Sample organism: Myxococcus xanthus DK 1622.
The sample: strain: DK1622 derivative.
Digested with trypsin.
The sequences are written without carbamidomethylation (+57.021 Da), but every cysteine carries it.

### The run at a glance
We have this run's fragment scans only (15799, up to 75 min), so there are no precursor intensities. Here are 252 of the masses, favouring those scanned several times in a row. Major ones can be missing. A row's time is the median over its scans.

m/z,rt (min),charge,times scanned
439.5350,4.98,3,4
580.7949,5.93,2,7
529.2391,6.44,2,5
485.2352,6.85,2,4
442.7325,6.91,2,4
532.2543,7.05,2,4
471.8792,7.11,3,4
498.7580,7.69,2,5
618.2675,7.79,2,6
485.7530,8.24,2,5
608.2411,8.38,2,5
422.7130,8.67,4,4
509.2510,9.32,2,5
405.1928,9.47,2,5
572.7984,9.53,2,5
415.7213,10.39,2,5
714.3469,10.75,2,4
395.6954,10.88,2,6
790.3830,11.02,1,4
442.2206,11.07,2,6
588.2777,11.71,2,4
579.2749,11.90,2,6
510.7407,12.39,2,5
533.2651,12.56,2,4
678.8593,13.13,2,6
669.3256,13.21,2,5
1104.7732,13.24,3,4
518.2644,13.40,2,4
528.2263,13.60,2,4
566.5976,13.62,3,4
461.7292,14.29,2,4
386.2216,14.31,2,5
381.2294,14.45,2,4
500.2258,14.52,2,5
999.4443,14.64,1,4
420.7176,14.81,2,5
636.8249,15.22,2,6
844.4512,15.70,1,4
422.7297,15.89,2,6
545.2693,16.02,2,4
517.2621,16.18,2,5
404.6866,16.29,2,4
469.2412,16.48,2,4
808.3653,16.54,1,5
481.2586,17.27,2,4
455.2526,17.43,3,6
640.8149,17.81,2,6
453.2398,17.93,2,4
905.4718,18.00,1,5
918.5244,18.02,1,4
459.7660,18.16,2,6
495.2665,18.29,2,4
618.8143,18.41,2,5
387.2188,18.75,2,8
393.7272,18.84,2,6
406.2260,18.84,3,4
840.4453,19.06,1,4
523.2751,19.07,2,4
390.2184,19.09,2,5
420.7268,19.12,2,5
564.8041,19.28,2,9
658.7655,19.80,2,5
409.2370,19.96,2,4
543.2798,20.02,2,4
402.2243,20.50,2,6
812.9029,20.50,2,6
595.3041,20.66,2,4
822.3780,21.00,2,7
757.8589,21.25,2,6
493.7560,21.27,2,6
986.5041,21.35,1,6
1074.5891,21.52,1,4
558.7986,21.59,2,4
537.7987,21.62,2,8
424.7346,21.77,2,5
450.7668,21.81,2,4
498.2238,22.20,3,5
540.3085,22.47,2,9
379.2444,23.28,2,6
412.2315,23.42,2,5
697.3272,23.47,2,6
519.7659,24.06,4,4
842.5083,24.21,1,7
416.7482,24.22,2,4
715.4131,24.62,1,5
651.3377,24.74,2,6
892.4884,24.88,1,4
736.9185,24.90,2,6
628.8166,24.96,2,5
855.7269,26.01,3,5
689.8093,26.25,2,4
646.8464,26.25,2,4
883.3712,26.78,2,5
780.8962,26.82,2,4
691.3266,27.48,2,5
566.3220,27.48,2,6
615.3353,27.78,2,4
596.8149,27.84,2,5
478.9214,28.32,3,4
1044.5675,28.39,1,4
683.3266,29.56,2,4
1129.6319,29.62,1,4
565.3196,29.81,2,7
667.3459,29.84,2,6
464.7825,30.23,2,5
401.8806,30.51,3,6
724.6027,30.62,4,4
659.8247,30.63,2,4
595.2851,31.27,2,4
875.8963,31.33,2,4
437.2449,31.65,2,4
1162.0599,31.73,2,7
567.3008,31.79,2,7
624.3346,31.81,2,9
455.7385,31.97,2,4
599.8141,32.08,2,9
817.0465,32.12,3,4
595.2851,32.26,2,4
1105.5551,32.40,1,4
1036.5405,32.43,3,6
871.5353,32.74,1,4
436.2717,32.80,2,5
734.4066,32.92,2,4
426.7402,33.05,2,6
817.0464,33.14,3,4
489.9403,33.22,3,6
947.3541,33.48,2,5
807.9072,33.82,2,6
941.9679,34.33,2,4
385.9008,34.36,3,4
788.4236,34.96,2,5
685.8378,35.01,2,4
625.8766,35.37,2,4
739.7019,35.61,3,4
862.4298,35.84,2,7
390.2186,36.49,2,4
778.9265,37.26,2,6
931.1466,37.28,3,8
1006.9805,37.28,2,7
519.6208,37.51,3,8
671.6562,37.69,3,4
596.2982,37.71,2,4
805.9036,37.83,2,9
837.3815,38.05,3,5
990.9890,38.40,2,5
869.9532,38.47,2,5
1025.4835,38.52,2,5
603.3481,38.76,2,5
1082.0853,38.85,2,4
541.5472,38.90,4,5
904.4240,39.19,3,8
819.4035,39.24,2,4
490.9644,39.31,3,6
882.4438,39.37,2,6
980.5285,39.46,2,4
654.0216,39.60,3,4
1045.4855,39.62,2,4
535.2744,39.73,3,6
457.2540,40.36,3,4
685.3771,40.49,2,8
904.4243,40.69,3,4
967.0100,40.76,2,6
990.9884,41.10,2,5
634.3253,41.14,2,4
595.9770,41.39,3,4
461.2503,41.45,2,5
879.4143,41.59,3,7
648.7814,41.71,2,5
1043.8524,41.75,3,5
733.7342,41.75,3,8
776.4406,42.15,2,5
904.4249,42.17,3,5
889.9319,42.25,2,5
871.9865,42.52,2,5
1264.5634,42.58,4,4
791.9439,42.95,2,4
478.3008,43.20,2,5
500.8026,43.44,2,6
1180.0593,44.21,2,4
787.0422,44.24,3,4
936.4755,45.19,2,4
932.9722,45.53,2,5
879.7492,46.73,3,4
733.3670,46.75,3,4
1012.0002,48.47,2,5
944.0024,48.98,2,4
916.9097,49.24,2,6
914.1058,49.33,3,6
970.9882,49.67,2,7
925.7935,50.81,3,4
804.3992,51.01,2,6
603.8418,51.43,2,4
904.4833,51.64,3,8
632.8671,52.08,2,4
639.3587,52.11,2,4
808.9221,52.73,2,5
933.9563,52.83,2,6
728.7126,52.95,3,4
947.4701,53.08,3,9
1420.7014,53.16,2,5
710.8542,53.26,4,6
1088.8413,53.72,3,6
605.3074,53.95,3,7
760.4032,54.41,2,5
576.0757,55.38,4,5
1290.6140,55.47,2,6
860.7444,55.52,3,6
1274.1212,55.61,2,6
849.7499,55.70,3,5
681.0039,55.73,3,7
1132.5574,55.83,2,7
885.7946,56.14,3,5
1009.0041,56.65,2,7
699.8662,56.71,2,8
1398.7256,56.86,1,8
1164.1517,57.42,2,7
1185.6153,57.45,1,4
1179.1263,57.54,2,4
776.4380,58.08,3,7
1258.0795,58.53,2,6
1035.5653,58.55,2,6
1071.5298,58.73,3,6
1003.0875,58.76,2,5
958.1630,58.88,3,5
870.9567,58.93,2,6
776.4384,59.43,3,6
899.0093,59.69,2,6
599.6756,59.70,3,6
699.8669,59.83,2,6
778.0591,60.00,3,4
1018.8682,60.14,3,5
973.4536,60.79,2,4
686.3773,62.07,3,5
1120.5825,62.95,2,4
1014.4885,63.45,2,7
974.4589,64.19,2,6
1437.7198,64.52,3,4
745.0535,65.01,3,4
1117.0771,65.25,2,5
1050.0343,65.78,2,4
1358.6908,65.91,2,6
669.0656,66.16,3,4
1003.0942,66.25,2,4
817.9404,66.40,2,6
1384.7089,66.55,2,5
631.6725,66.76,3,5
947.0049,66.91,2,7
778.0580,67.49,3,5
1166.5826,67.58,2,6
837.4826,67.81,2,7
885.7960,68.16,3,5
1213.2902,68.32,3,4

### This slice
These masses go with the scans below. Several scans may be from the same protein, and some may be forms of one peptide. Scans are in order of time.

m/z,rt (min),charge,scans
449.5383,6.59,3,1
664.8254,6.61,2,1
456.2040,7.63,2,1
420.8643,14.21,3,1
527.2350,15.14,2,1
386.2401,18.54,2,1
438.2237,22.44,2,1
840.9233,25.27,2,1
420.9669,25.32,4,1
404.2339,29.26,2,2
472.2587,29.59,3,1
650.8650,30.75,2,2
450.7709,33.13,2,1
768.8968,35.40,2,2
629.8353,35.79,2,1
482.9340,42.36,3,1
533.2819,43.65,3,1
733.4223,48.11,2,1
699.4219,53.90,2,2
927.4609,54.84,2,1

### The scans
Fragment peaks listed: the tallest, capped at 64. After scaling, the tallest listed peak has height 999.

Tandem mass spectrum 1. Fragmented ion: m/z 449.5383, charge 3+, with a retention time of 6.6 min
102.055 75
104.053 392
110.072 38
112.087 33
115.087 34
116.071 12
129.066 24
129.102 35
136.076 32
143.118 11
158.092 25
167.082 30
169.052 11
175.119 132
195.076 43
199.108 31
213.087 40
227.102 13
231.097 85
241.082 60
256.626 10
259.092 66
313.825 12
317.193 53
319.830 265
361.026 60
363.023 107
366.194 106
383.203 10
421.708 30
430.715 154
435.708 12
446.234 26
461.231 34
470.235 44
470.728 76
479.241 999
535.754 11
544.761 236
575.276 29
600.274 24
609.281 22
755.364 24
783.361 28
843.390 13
Peptide candidates:
1. EEMPEREEAAR (firm)
Fragment matches:
y1: 175.119
y3: 317.193
y4: 446.234
y5: 575.276
y6^2+: 366.194
y7^2+: 430.715
y8^2+: 479.241
y8^3+: 319.830
y9^2+: 544.761
y10^2+: 609.281
b2: 259.092
y1-NH3: 158.092
y7-NH3: 843.390
y7-H2O^2+: 421.708
y8-H2O^2+: 470.235
y8-NH3^2+: 470.728
y9-H2O^2+: 535.754
y10-H2O^2+: 600.274
b2-H2O: 241.082
a1: 102.055
a2: 231.097
PE-CO internal: 199.108
PE internal: 227.102
PER internal: 383.203
immonium M: 104.053
immonium R-NH3: 112.087

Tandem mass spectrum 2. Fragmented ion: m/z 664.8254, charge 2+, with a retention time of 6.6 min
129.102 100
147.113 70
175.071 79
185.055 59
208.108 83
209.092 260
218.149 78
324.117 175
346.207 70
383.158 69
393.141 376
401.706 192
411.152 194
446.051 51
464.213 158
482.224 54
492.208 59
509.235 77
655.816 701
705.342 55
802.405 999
Peptide candidates:
1. QPDSVPSSGQGAAK (good)
Fragment matches:
y1: 147.113
y2: 218.149
y4: 346.207
y9: 802.405
y9^2+: 401.706
y1-H2O: 129.102
b2-H2O: 208.108
b2-NH3: 209.092
b3-NH3: 324.117
b4-NH3: 411.152
b5-H2O: 509.235
prec-H2O^2+: 655.816
SS internal: 175.071

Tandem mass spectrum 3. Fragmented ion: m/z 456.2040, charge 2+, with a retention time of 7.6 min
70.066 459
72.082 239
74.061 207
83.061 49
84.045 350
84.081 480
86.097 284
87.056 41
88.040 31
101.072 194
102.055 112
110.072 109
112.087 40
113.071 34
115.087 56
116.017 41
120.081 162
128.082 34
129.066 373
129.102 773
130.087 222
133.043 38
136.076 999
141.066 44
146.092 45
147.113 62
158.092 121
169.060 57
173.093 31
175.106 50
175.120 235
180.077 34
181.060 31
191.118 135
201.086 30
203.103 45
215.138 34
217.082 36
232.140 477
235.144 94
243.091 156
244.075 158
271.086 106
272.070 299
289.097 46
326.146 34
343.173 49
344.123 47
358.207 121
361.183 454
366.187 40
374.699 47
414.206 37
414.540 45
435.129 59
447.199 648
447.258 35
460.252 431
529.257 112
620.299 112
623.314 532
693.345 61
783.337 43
Peptide candidates:
1. QCYVEGR (firm)
Fragment matches:
y1: 175.120
y2: 232.140
y3: 361.183
y4: 460.252
y5: 623.314
b2: 289.097
y1-NH3: 158.092
y3-H2O: 343.173
b2-H2O: 271.086
b2-NH3: 272.070
b3-NH3: 435.129
a1: 101.072
prec-H2O^2+: 447.199
immonium V: 72.082
immonium E-H2O: 84.045
immonium E: 102.055
immonium R-NH3: 112.087
immonium C(cam): 133.043
immonium Y: 136.076

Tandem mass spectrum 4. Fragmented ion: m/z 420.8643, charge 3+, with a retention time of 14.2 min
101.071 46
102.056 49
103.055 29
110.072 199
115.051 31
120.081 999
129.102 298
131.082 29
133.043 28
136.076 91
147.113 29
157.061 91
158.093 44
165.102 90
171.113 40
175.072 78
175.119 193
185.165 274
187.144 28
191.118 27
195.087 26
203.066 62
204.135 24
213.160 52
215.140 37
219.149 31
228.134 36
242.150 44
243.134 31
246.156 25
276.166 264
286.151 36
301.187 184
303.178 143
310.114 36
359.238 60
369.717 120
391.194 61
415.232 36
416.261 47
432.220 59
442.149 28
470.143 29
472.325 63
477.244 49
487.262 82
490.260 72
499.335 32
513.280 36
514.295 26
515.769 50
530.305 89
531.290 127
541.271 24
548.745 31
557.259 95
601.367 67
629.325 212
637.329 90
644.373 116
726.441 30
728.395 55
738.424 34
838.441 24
Peptide candidates:
1. FCDGHLVEQR (firm)
Fragment matches:
y1: 175.119
y2: 303.178
y3: 432.220
y4: 531.290
y5: 644.373
y8^2+: 477.244
y9^2+: 557.259
y1-NH3: 158.093
y2-NH3: 286.151
y4-H2O: 513.280
y9-NH3^2+: 548.745
DGH internal: 310.114
CDGH internal: 470.143
immonium Q: 101.071
immonium E: 102.056
immonium H: 110.072
immonium F: 120.081
immonium C(cam): 133.043
Probably co-isolated: TKYEHELALR (3+), giving y3 359.238, y4 472.325, y5 601.367, y6 738.424

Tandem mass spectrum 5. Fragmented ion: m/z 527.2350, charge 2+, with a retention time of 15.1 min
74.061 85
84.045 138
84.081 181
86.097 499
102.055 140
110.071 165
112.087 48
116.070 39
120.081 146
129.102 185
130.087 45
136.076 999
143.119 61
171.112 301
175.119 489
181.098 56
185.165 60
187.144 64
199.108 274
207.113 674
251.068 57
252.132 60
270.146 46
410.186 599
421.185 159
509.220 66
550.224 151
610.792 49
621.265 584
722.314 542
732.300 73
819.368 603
Peptide candidates:
1. AYPTAEMDR (firm)
Fragment matches:
y1: 175.119
y3: 421.185
y4: 550.224
y5: 621.265
y6: 722.314
y7: 819.368
y7^2+: 410.186
a2: 207.113
PT-CO internal: 171.112
PT-H2O internal: 181.098
PT internal: 199.108
PTA-H2O internal: 252.132
PTA internal: 270.146
immonium T: 74.061
immonium E-H2O: 84.045
immonium E: 102.055
immonium R-NH3: 112.087
immonium Y: 136.076

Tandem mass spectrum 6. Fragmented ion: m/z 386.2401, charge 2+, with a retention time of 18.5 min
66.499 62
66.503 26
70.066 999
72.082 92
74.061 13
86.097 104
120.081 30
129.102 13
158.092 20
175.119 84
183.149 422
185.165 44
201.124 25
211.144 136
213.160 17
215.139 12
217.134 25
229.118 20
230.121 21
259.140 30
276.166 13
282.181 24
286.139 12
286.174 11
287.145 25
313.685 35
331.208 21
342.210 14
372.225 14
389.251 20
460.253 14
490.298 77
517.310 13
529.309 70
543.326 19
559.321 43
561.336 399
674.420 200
Peptide candidates:
1. PLATLTR (good)
Fragment matches:
y1: 175.119
y2: 276.166
y3: 389.251
y4: 490.298
y5: 561.336
y6: 674.420
b2: 211.144
b3: 282.181
y1-NH3: 158.092
y2-NH3: 259.140
y3-NH3: 372.225
y5-H2O: 543.326
a2: 183.149
TL internal: 215.139
LAT internal: 286.174
immonium P: 70.066
immonium T: 74.061
immonium L/I: 86.097

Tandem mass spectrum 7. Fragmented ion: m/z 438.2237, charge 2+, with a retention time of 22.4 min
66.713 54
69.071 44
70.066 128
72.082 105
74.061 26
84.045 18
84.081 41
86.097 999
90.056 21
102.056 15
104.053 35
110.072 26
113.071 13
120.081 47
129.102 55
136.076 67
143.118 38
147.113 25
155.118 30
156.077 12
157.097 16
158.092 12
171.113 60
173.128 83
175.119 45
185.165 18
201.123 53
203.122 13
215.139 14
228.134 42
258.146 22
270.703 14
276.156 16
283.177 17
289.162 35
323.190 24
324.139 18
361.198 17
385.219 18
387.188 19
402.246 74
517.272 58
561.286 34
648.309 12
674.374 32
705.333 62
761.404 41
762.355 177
Peptide candidates:
1. IGGMDLGGR (firm)
Fragment matches:
y1: 175.119
y3: 289.162
y4: 402.246
y5: 517.272
y6: 648.309
y7: 705.333
y8: 762.355
b2: 171.113
b3: 228.134
y1-NH3: 158.092
y4-NH3: 385.219
a2: 143.118
immonium L/I: 86.097
immonium M: 104.053

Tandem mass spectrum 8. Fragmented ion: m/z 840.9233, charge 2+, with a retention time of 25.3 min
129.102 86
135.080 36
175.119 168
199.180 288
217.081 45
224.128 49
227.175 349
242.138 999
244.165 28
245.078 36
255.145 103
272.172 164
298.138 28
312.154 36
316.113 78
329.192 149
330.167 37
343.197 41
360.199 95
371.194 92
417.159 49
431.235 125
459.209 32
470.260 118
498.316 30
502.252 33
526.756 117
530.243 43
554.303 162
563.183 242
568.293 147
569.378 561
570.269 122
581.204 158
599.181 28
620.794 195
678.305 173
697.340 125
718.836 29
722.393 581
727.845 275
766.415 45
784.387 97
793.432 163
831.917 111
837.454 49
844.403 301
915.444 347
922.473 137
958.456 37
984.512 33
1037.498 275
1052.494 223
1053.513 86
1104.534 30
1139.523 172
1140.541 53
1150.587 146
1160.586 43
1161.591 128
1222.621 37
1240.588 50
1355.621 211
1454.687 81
Peptide candidates:
1. LLVDTSHAFEHAGQR (firm)
Fragment matches:
y1: 175.119
y3: 360.199
y4: 431.235
y5: 568.293
y6: 697.340
y7: 844.403
y8: 915.444
y9: 1052.494
y9^2+: 526.756
y10: 1139.523
y10^2+: 570.269
y11: 1240.588
y11^2+: 620.794
y12: 1355.621
y12^2+: 678.305
y13: 1454.687
y13^2+: 727.845
y14^2+: 784.387
b2: 227.175
b7: 766.415
b8: 837.454
b9: 984.512
y13-H2O^2+: 718.836
a2: 199.180
prec-H2O^2+: 831.917
DT internal: 217.081

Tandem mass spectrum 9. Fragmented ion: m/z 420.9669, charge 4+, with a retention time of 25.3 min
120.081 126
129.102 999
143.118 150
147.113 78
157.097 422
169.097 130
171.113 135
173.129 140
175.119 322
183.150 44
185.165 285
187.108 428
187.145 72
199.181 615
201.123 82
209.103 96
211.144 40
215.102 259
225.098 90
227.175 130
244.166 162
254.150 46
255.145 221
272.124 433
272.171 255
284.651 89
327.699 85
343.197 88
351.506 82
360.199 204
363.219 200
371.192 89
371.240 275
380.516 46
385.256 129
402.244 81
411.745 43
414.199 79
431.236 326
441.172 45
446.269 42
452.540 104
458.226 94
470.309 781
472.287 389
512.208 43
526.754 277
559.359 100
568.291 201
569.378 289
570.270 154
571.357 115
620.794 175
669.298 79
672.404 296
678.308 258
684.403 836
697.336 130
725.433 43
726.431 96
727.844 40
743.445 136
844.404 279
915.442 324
The same neutral mass as scan 8, in a different charge state and at about the same time. Recurring here: that scan's y6, y7, y8, y9^2+, y10^2+, y11^2+, y12^2+ and y13^2+.
Peptide candidates:
1. LLVDTSHAFEHAGQR (firm)
Fragment matches:
y1: 175.119
y3: 360.199
y4: 431.236
y5: 568.291
y5^2+: 284.651
y6: 697.336
y7: 844.404
y8: 915.442
y8^2+: 458.226
y9^2+: 526.754
y9^3+: 351.506
y10^2+: 570.270
y10^3+: 380.516
y11^2+: 620.794
y11^3+: 414.199
y12^2+: 678.308
y12^3+: 452.540
y13^2+: 727.844
b2: 227.175
y12-H2O^2+: 669.298
a2: 199.181
DTSH internal: 441.172
immonium F: 120.081

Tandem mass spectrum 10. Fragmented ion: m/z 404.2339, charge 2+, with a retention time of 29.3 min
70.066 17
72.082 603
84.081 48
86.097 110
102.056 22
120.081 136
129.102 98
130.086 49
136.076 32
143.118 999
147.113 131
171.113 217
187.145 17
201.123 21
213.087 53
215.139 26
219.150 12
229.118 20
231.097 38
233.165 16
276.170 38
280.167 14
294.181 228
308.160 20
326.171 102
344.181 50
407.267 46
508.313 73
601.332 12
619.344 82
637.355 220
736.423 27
Peptide candidates:
1. AVETLFK (firm)
Fragment matches:
y1: 147.113
y2: 294.181
y3: 407.267
y4: 508.313
y5: 637.355
y6: 736.423
b2: 171.113
y1-H2O: 129.102
y1-NH3: 130.086
y2-H2O: 276.170
y5-H2O: 619.344
a2: 143.118
TL-CO internal: 187.145
VE-CO internal: 201.123
ET-H2O internal: 213.087
TL internal: 215.139
VE internal: 229.118
ET internal: 231.097
ETL-H2O internal: 326.171
ETL internal: 344.181
immonium V: 72.082
immonium K-NH3: 84.081
immonium L/I: 86.097
immonium E: 102.056
immonium F: 120.081

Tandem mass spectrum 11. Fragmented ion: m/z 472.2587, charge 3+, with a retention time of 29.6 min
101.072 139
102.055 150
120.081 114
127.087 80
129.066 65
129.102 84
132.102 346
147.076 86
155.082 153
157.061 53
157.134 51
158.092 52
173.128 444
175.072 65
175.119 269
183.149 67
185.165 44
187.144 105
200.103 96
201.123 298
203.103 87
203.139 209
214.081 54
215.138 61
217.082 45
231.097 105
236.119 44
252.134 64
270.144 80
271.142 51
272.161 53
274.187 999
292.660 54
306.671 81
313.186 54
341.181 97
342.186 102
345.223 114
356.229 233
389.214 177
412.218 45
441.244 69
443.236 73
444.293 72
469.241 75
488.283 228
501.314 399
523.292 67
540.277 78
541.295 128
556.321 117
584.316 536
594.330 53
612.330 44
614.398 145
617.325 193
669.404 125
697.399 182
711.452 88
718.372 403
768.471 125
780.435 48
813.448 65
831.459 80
Peptide candidates:
1. RGQELLTEVDVR (firm)
Fragment matches:
y1: 175.119
y2: 274.187
y3: 389.214
y4: 488.283
y5: 617.325
y6: 718.372
y7: 831.459
b3: 342.186
b4^2+: 236.119
b5: 584.316
b5^2+: 292.660
b6: 697.399
y1-NH3: 158.092
y7-H2O: 813.448
b7-H2O: 780.435
a5: 556.321
a6: 669.404
immonium Q: 101.072
immonium E: 102.055
Probably co-isolated: SSGPLGVGLR (2+), giving b2 175.072, y3 345.223, y4 444.293, y5 501.314, y6 614.398, y7 711.452, y8 768.471

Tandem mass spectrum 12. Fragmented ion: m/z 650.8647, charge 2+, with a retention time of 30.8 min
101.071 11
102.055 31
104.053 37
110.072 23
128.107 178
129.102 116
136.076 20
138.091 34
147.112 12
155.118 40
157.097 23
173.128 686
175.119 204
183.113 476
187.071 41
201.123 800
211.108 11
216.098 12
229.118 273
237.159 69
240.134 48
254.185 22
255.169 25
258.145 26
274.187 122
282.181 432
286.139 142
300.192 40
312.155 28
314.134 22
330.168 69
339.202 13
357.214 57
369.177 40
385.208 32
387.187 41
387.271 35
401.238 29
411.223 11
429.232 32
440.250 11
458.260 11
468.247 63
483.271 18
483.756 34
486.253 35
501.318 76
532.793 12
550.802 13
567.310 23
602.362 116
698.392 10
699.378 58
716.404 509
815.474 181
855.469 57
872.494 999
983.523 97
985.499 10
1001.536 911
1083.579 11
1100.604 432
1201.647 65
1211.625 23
Peptide candidates:
1. VTVEGVNTNIVR (firm)
Fragment matches:
y1: 175.119
y2: 274.187
y3: 387.271
y4: 501.318
y5: 602.362
y6: 716.404
y7: 815.474
y8: 872.494
y9: 1001.536
y10: 1100.604
y10^2+: 550.802
y11: 1201.647
b2: 201.123
b3: 300.192
b4: 429.232
b5: 486.253
y6-H2O: 698.392
y8-NH3: 855.469
y9-H2O: 983.523
y10-NH3: 1083.579
b2-H2O: 183.113
b3-H2O: 282.181
b4-H2O: 411.223
b5-H2O: 468.247
b6-H2O: 567.310
a2: 173.128
a4: 401.238
a5: 458.260
GV-CO internal: 129.102
GV internal: 157.097
EG internal: 187.071
VE-H2O internal: 211.108
NT internal: 216.098
VE internal: 229.118
VEG internal: 286.139
TVE-H2O internal: 312.155
TVE internal: 330.168
VEGV internal: 385.208
TVEG internal: 387.187
immonium E: 102.055

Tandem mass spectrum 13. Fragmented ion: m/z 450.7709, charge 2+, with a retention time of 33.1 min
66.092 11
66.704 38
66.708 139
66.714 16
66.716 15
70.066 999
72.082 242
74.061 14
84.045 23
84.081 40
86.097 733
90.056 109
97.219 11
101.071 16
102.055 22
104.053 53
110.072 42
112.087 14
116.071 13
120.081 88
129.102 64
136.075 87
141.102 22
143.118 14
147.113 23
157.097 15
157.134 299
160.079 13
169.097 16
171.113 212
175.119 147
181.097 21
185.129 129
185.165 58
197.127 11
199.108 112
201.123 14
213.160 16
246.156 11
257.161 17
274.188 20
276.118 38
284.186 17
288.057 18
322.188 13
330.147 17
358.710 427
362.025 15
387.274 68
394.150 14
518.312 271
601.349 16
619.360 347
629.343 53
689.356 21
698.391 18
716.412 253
Peptide candidates:
1. LAPTMLVR (firm)
Fragment matches:
y1: 175.119
y2: 274.188
y3: 387.274
y4: 518.312
y5: 619.360
y6: 716.412
y6^2+: 358.710
b2: 185.129
y2-NH3: 257.161
y5-H2O: 601.349
a2: 157.134
AP-CO internal: 141.102
AP internal: 169.097
PT-CO internal: 171.113
PT-H2O internal: 181.097
LV-CO internal: 185.165
PT internal: 199.108
LV internal: 213.160
PTM internal: 330.147
immonium P: 70.066
immonium V: 72.082
immonium T: 74.061
immonium L/I: 86.097
immonium M: 104.053
immonium R-NH3: 112.087

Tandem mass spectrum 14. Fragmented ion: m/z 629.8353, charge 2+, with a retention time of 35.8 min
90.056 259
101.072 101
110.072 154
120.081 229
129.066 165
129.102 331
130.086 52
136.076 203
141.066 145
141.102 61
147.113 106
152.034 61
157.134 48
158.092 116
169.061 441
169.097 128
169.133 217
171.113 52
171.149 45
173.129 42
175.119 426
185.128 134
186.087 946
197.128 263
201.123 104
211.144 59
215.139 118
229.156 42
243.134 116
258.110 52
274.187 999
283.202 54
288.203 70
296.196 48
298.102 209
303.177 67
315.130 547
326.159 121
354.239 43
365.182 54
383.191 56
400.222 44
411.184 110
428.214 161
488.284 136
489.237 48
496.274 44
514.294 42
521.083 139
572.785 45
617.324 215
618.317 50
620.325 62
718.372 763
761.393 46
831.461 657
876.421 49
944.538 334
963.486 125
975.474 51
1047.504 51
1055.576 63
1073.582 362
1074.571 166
Compared with scan 11, this peptide measures about 156.10 Da lighter. Shared peaks include that scan's y1, y2, y4, y5, y6 and y7. Shifted by that mass: scan 11's b3 to 186.087 (b2 here), b5 to 428.214 (b4 here).
Peptide candidates:
1. GQELLTEVDVR (firm)
Fragment matches:
y1: 175.119
y2: 274.187
y4: 488.284
y5: 617.324
y6: 718.372
y7: 831.461
y8: 944.538
y9: 1073.582
b2: 186.087
b3: 315.130
b4: 428.214
y9-H2O: 1055.576
b2-NH3: 169.061
b3-NH3: 298.102
b4-NH3: 411.184
a2: 158.092
a4: 400.222
LT-H2O internal: 197.128
LT internal: 215.139
EL internal: 243.134
QE internal: 258.110
immonium Q: 101.072

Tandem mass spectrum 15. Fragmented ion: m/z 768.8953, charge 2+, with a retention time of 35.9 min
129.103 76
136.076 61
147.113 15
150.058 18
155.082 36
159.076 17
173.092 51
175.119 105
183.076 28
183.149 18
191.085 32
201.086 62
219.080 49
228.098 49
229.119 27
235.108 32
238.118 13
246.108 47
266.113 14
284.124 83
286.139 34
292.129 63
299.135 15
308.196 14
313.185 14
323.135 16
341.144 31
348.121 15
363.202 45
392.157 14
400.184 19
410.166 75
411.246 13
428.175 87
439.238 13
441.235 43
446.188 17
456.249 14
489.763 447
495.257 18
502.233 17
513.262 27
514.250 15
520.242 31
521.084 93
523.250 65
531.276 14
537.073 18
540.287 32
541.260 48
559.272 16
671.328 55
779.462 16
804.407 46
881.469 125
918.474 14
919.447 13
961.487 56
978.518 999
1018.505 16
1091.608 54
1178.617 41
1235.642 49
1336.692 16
Peptide candidates:
1. EATGSLPPIMEVHR (firm)
Fragment matches:
y1: 175.119
y3: 411.246
y4: 540.287
y5: 671.328
y7: 881.469
y7^2+: 441.235
y8: 978.518
y8^2+: 489.763
y9: 1091.608
y11: 1235.642
y12: 1336.692
b2: 201.086
b5: 446.188
b6: 559.272
y8-NH3: 961.487
b2-H2O: 183.076
b3-H2O: 284.124
b4-H2O: 341.144
b5-H2O: 428.175
b6-H2O: 541.260
a2: 173.092
a6: 531.276
TG internal: 159.076
TGS-H2O internal: 228.098
EV internal: 229.119
TGS internal: 246.108
LPP internal: 308.196
PPIM internal: 439.238

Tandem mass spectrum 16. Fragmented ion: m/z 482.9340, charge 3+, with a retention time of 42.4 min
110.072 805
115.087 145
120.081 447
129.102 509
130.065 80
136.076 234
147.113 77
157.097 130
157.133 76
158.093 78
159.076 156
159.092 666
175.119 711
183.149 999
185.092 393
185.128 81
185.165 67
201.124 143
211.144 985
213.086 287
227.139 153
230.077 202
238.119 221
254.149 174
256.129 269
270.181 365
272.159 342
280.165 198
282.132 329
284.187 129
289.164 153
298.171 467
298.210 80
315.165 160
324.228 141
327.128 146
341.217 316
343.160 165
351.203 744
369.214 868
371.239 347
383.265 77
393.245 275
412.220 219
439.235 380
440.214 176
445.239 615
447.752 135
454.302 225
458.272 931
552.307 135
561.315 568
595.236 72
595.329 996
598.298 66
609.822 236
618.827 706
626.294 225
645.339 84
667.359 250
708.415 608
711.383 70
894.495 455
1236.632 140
Peptide candidates:
1. LPDGGLWLHSPVR (firm)
Fragment matches:
y1: 175.119
y3: 371.239
y4: 458.272
y5: 595.329
y5^2+: 298.171
y6: 708.415
y7: 894.495
y7^2+: 447.752
y10^2+: 561.315
y11^2+: 618.827
y12^2+: 667.359
y12^3+: 445.239
b2: 211.144
b5: 440.214
y1-NH3: 158.093
y5-H2O^2+: 289.164
y7-NH3^2+: 439.235
y10-H2O^2+: 552.307
y11-H2O^2+: 609.822
a2: 183.149
a5: 412.220
SP-CO internal: 157.097
SP internal: 185.092
PD internal: 213.086
DGG internal: 230.077
PDGG internal: 327.128
DGGL internal: 343.160
PDGGLW internal: 626.294
immonium H: 110.072
immonium W: 159.092

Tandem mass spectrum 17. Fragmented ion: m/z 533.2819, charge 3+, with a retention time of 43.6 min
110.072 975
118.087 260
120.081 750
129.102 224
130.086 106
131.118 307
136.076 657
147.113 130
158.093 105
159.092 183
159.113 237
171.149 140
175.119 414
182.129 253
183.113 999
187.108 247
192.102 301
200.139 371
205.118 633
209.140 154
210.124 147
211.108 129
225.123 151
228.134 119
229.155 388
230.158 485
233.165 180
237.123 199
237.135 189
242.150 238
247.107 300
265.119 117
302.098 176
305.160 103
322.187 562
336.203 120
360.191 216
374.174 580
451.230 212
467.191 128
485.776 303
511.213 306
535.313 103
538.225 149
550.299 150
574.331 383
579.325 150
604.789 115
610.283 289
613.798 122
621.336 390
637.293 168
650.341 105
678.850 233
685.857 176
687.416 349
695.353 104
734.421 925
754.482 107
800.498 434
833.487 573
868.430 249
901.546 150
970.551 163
Peptide candidates:
1. QVADDVHVLAVEFR (firm)
Fragment matches:
y1: 175.119
y2: 322.187
y3: 451.230
y4: 550.299
y5: 621.336
y6: 734.421
y7: 833.487
y8: 970.551
y8^2+: 485.776
y9^2+: 535.313
y11^2+: 650.341
y12^2+: 685.857
b2: 228.134
y1-NH3: 158.093
y2-NH3: 305.160
b2-H2O: 210.124
b2-NH3: 211.108
b5-H2O: 511.213
b6-H2O: 610.283
b7-H2O^2+: 374.174
a2: 200.139
VH-CO internal: 209.140
VH internal: 237.135
ADD internal: 302.098
VHV internal: 336.203
DDVH internal: 467.191
immonium H: 110.072
immonium F: 120.081

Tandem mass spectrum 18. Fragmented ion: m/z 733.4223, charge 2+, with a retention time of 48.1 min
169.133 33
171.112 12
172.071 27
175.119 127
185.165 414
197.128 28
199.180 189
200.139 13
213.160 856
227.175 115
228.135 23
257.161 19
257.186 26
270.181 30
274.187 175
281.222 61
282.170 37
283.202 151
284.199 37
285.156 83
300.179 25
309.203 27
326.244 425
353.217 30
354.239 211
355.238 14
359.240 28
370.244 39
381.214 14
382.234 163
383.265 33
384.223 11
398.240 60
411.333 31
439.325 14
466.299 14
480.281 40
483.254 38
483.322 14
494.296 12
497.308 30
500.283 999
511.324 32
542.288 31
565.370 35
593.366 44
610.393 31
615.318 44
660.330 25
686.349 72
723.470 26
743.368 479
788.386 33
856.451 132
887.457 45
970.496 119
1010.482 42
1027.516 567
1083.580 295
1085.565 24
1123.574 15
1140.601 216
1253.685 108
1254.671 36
Peptide candidates:
1. VILIGNLGADPEVR (firm)
Fragment matches:
y1: 175.119
y2: 274.187
y4: 500.283
y6: 686.349
y7: 743.368
y8: 856.451
y9: 970.496
y10: 1027.516
y11: 1140.601
y12: 1253.685
b2: 213.160
b3: 326.244
b4: 439.325
b6: 610.393
b7: 723.470
y2-NH3: 257.161
y4-NH3: 483.254
y10-NH3: 1010.482
y11-NH3: 1123.574
b6-NH3: 593.366
a2: 185.165
a4: 411.333
IG internal: 171.112
GN internal: 172.071
IL-CO internal: 199.180
NL-CO internal: 200.139
IL internal: 227.175
NL internal: 228.135
LIG internal: 284.199
IGN internal: 285.156
LIGN internal: 398.240

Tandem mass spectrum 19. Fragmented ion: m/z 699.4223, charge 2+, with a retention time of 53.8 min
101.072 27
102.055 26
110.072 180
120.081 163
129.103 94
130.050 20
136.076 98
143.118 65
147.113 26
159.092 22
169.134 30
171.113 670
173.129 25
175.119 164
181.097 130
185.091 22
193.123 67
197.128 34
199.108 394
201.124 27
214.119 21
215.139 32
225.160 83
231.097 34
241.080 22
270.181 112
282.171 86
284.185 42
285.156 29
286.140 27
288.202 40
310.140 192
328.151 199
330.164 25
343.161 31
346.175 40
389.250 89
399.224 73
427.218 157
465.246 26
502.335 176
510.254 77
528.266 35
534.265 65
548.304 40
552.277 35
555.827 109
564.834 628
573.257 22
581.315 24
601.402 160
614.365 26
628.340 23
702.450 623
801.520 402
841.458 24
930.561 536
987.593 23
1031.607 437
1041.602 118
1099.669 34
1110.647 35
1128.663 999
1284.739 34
Peptide candidates:
1. IGVPTEVTVLTLR (firm)
Fragment matches:
y1: 175.119
y2: 288.202
y3: 389.250
y4: 502.335
y5: 601.402
y6: 702.450
y7: 801.520
y8: 930.561
y9: 1031.607
y10: 1128.663
y10^2+: 564.834
y11^2+: 614.365
y12: 1284.739
b2: 171.113
b3: 270.181
b11: 1110.647
y10-H2O^2+: 555.827
a2: 143.118
VP-CO internal: 169.134
VT-CO internal: 173.129
PT-H2O internal: 181.097
VP internal: 197.128
PT internal: 199.108
VT internal: 201.124
LT internal: 215.139
TE internal: 231.097
PTE-H2O internal: 310.140
PTE internal: 328.151
TEV internal: 330.164
VPTE internal: 427.218
PTEVT internal: 528.266
immonium E: 102.055

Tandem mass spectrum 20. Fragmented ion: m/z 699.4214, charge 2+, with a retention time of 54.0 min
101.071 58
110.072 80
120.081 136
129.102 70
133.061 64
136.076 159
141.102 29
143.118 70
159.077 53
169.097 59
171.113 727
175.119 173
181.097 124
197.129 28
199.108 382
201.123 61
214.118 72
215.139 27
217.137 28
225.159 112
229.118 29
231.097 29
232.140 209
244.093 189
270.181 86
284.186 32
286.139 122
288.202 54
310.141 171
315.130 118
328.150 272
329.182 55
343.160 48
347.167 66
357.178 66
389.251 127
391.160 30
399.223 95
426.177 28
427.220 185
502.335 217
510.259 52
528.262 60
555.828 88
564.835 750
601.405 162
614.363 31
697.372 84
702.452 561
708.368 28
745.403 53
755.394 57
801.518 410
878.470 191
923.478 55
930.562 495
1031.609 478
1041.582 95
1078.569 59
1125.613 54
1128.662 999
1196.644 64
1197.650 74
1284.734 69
Same precursor as scan 19 and at about the same time. Shared peaks include that scan's y5, y6, y7, y8, y9, y10, y10^2+ and y11^2+.
Peptide candidates:
1. IGVPTEVTVLTLR (firm)
Fragment matches:
y1: 175.119
y2: 288.202
y3: 389.251
y4: 502.335
y5: 601.405
y6: 702.452
y7: 801.518
y8: 930.562
y9: 1031.609
y10: 1128.662
y10^2+: 564.835
y11^2+: 614.363
b2: 171.113
b3: 270.181
y10-H2O^2+: 555.828
a2: 143.118
PT-H2O internal: 181.097
VP internal: 197.129
PT internal: 199.108
VT internal: 201.123
LT internal: 215.139
EV internal: 229.118
TE internal: 231.097
PTE-H2O internal: 310.141
PTE internal: 328.150
VPTE internal: 427.220
PTEVT internal: 528.262

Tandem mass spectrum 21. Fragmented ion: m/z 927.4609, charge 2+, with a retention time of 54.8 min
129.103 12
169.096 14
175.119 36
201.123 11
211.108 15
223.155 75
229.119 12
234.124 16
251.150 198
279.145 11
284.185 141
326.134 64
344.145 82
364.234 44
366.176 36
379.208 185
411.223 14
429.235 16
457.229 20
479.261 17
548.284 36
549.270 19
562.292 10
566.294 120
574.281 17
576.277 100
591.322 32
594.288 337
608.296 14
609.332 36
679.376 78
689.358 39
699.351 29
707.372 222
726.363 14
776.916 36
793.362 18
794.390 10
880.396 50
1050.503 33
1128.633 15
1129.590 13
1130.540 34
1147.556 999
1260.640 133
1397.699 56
Peptide candidates:
1. EVDIHLPGLSPAMDGFR (firm)
Fragment matches:
y1: 175.119
y3: 379.208
y7: 793.362
y8: 880.396
y10: 1050.503
y11: 1147.556
y11^2+: 574.281
y12: 1260.640
y13: 1397.699
y13^2+: 699.351
b2: 229.119
b3: 344.145
b4: 457.229
b5: 594.288
b6: 707.372
b2-H2O: 211.108
b3-H2O: 326.134
b5-H2O: 576.277
b6-H2O: 689.358
a2: 201.123
a4: 429.235
a5: 566.294
a6: 679.376
PA internal: 169.096
IH-CO internal: 223.155
IH internal: 251.150
IHL internal: 364.234
DIH internal: 366.176
DIHL internal: 479.261

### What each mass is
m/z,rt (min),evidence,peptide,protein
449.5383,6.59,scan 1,EEMPEREEAAR,Lipoprotein (Q1D038)
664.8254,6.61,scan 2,QPDSVPSSGQGAAK,Lipoprotein (Q1D038)
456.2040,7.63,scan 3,QCYVEGR,ssb
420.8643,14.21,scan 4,FCDGHLVEQR,Lipoprotein (Q1D038)
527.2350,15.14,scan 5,AYPTAEMDR,Lipoprotein (Q1D038)
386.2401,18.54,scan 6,PLATLTR,-
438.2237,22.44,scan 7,IGGMDLGGR,DUF4336 domain-containing protein (Q1CXV2)
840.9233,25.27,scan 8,LLVDTSHAFEHAGQR,Ser/Thr protein phosphatase family protein (Q1CYL6)
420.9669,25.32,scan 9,LLVDTSHAFEHAGQR,Ser/Thr protein phosphatase family protein (Q1CYL6)
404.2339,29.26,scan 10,AVETLFK,rplW
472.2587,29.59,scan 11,RGQELLTEVDVR,Lipoprotein (Q1D038)
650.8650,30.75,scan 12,VTVEGVNTNIVR,rplW
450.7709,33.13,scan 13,LAPTMLVR,DUF4336 domain-containing protein (Q1CXV2)
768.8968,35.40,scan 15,EATGSLPPIMEVHR,Lipoprotein (Q1D038)
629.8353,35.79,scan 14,GQELLTEVDVR,Lipoprotein (Q1D038)
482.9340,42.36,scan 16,LPDGGLWLHSPVR,DUF4336 domain-containing protein (Q1CXV2)
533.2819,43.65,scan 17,QVADDVHVLAVEFR,DUF4336 domain-containing protein (Q1CXV2)
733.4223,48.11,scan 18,VILIGNLGADPEVR,ssb
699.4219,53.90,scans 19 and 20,IGVPTEVTVLTLR,Ser/Thr protein phosphatase family protein (Q1CYL6)
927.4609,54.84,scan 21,EVDIHLPGLSPAMDGFR,Ser/Thr protein phosphatase family protein (Q1CYL6)

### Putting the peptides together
- Scans 1, 2, 4, 5, 11, 14 and 15: 7 peptides of Lipoprotein (MXAN_5848, Q1D038). These scans cover residues 104-117, 140-151, 173-183, 213-222 and 254-276 of its 287 residues.
- Scans 3 and 18: 2 peptides of Single-stranded DNA-binding protein (ssb, Q1DDE2). These scans cover residues 8-21 and 75-81 of its 165 residues.
- Scans 7, 13, 16 and 17: 4 peptides of DUF4336 domain-containing protein (MXAN_6654, Q1CXV2). These scans cover residues 4-26, 32-44 and 170-177 of its 224 residues.
- Scans 8, 9, 19, 20 and 21: 3 peptides of Ser/Thr protein phosphatase family protein (MXAN_6383, Q1CYL6). These scans cover residues 169-185, 279-293 and 403-415 of its 426 residues.
- Scans 10 and 12: 2 peptides of Large ribosomal subunit protein uL23 (rplW, Q1D773). These scans cover residues 42-60 of its 97 residues.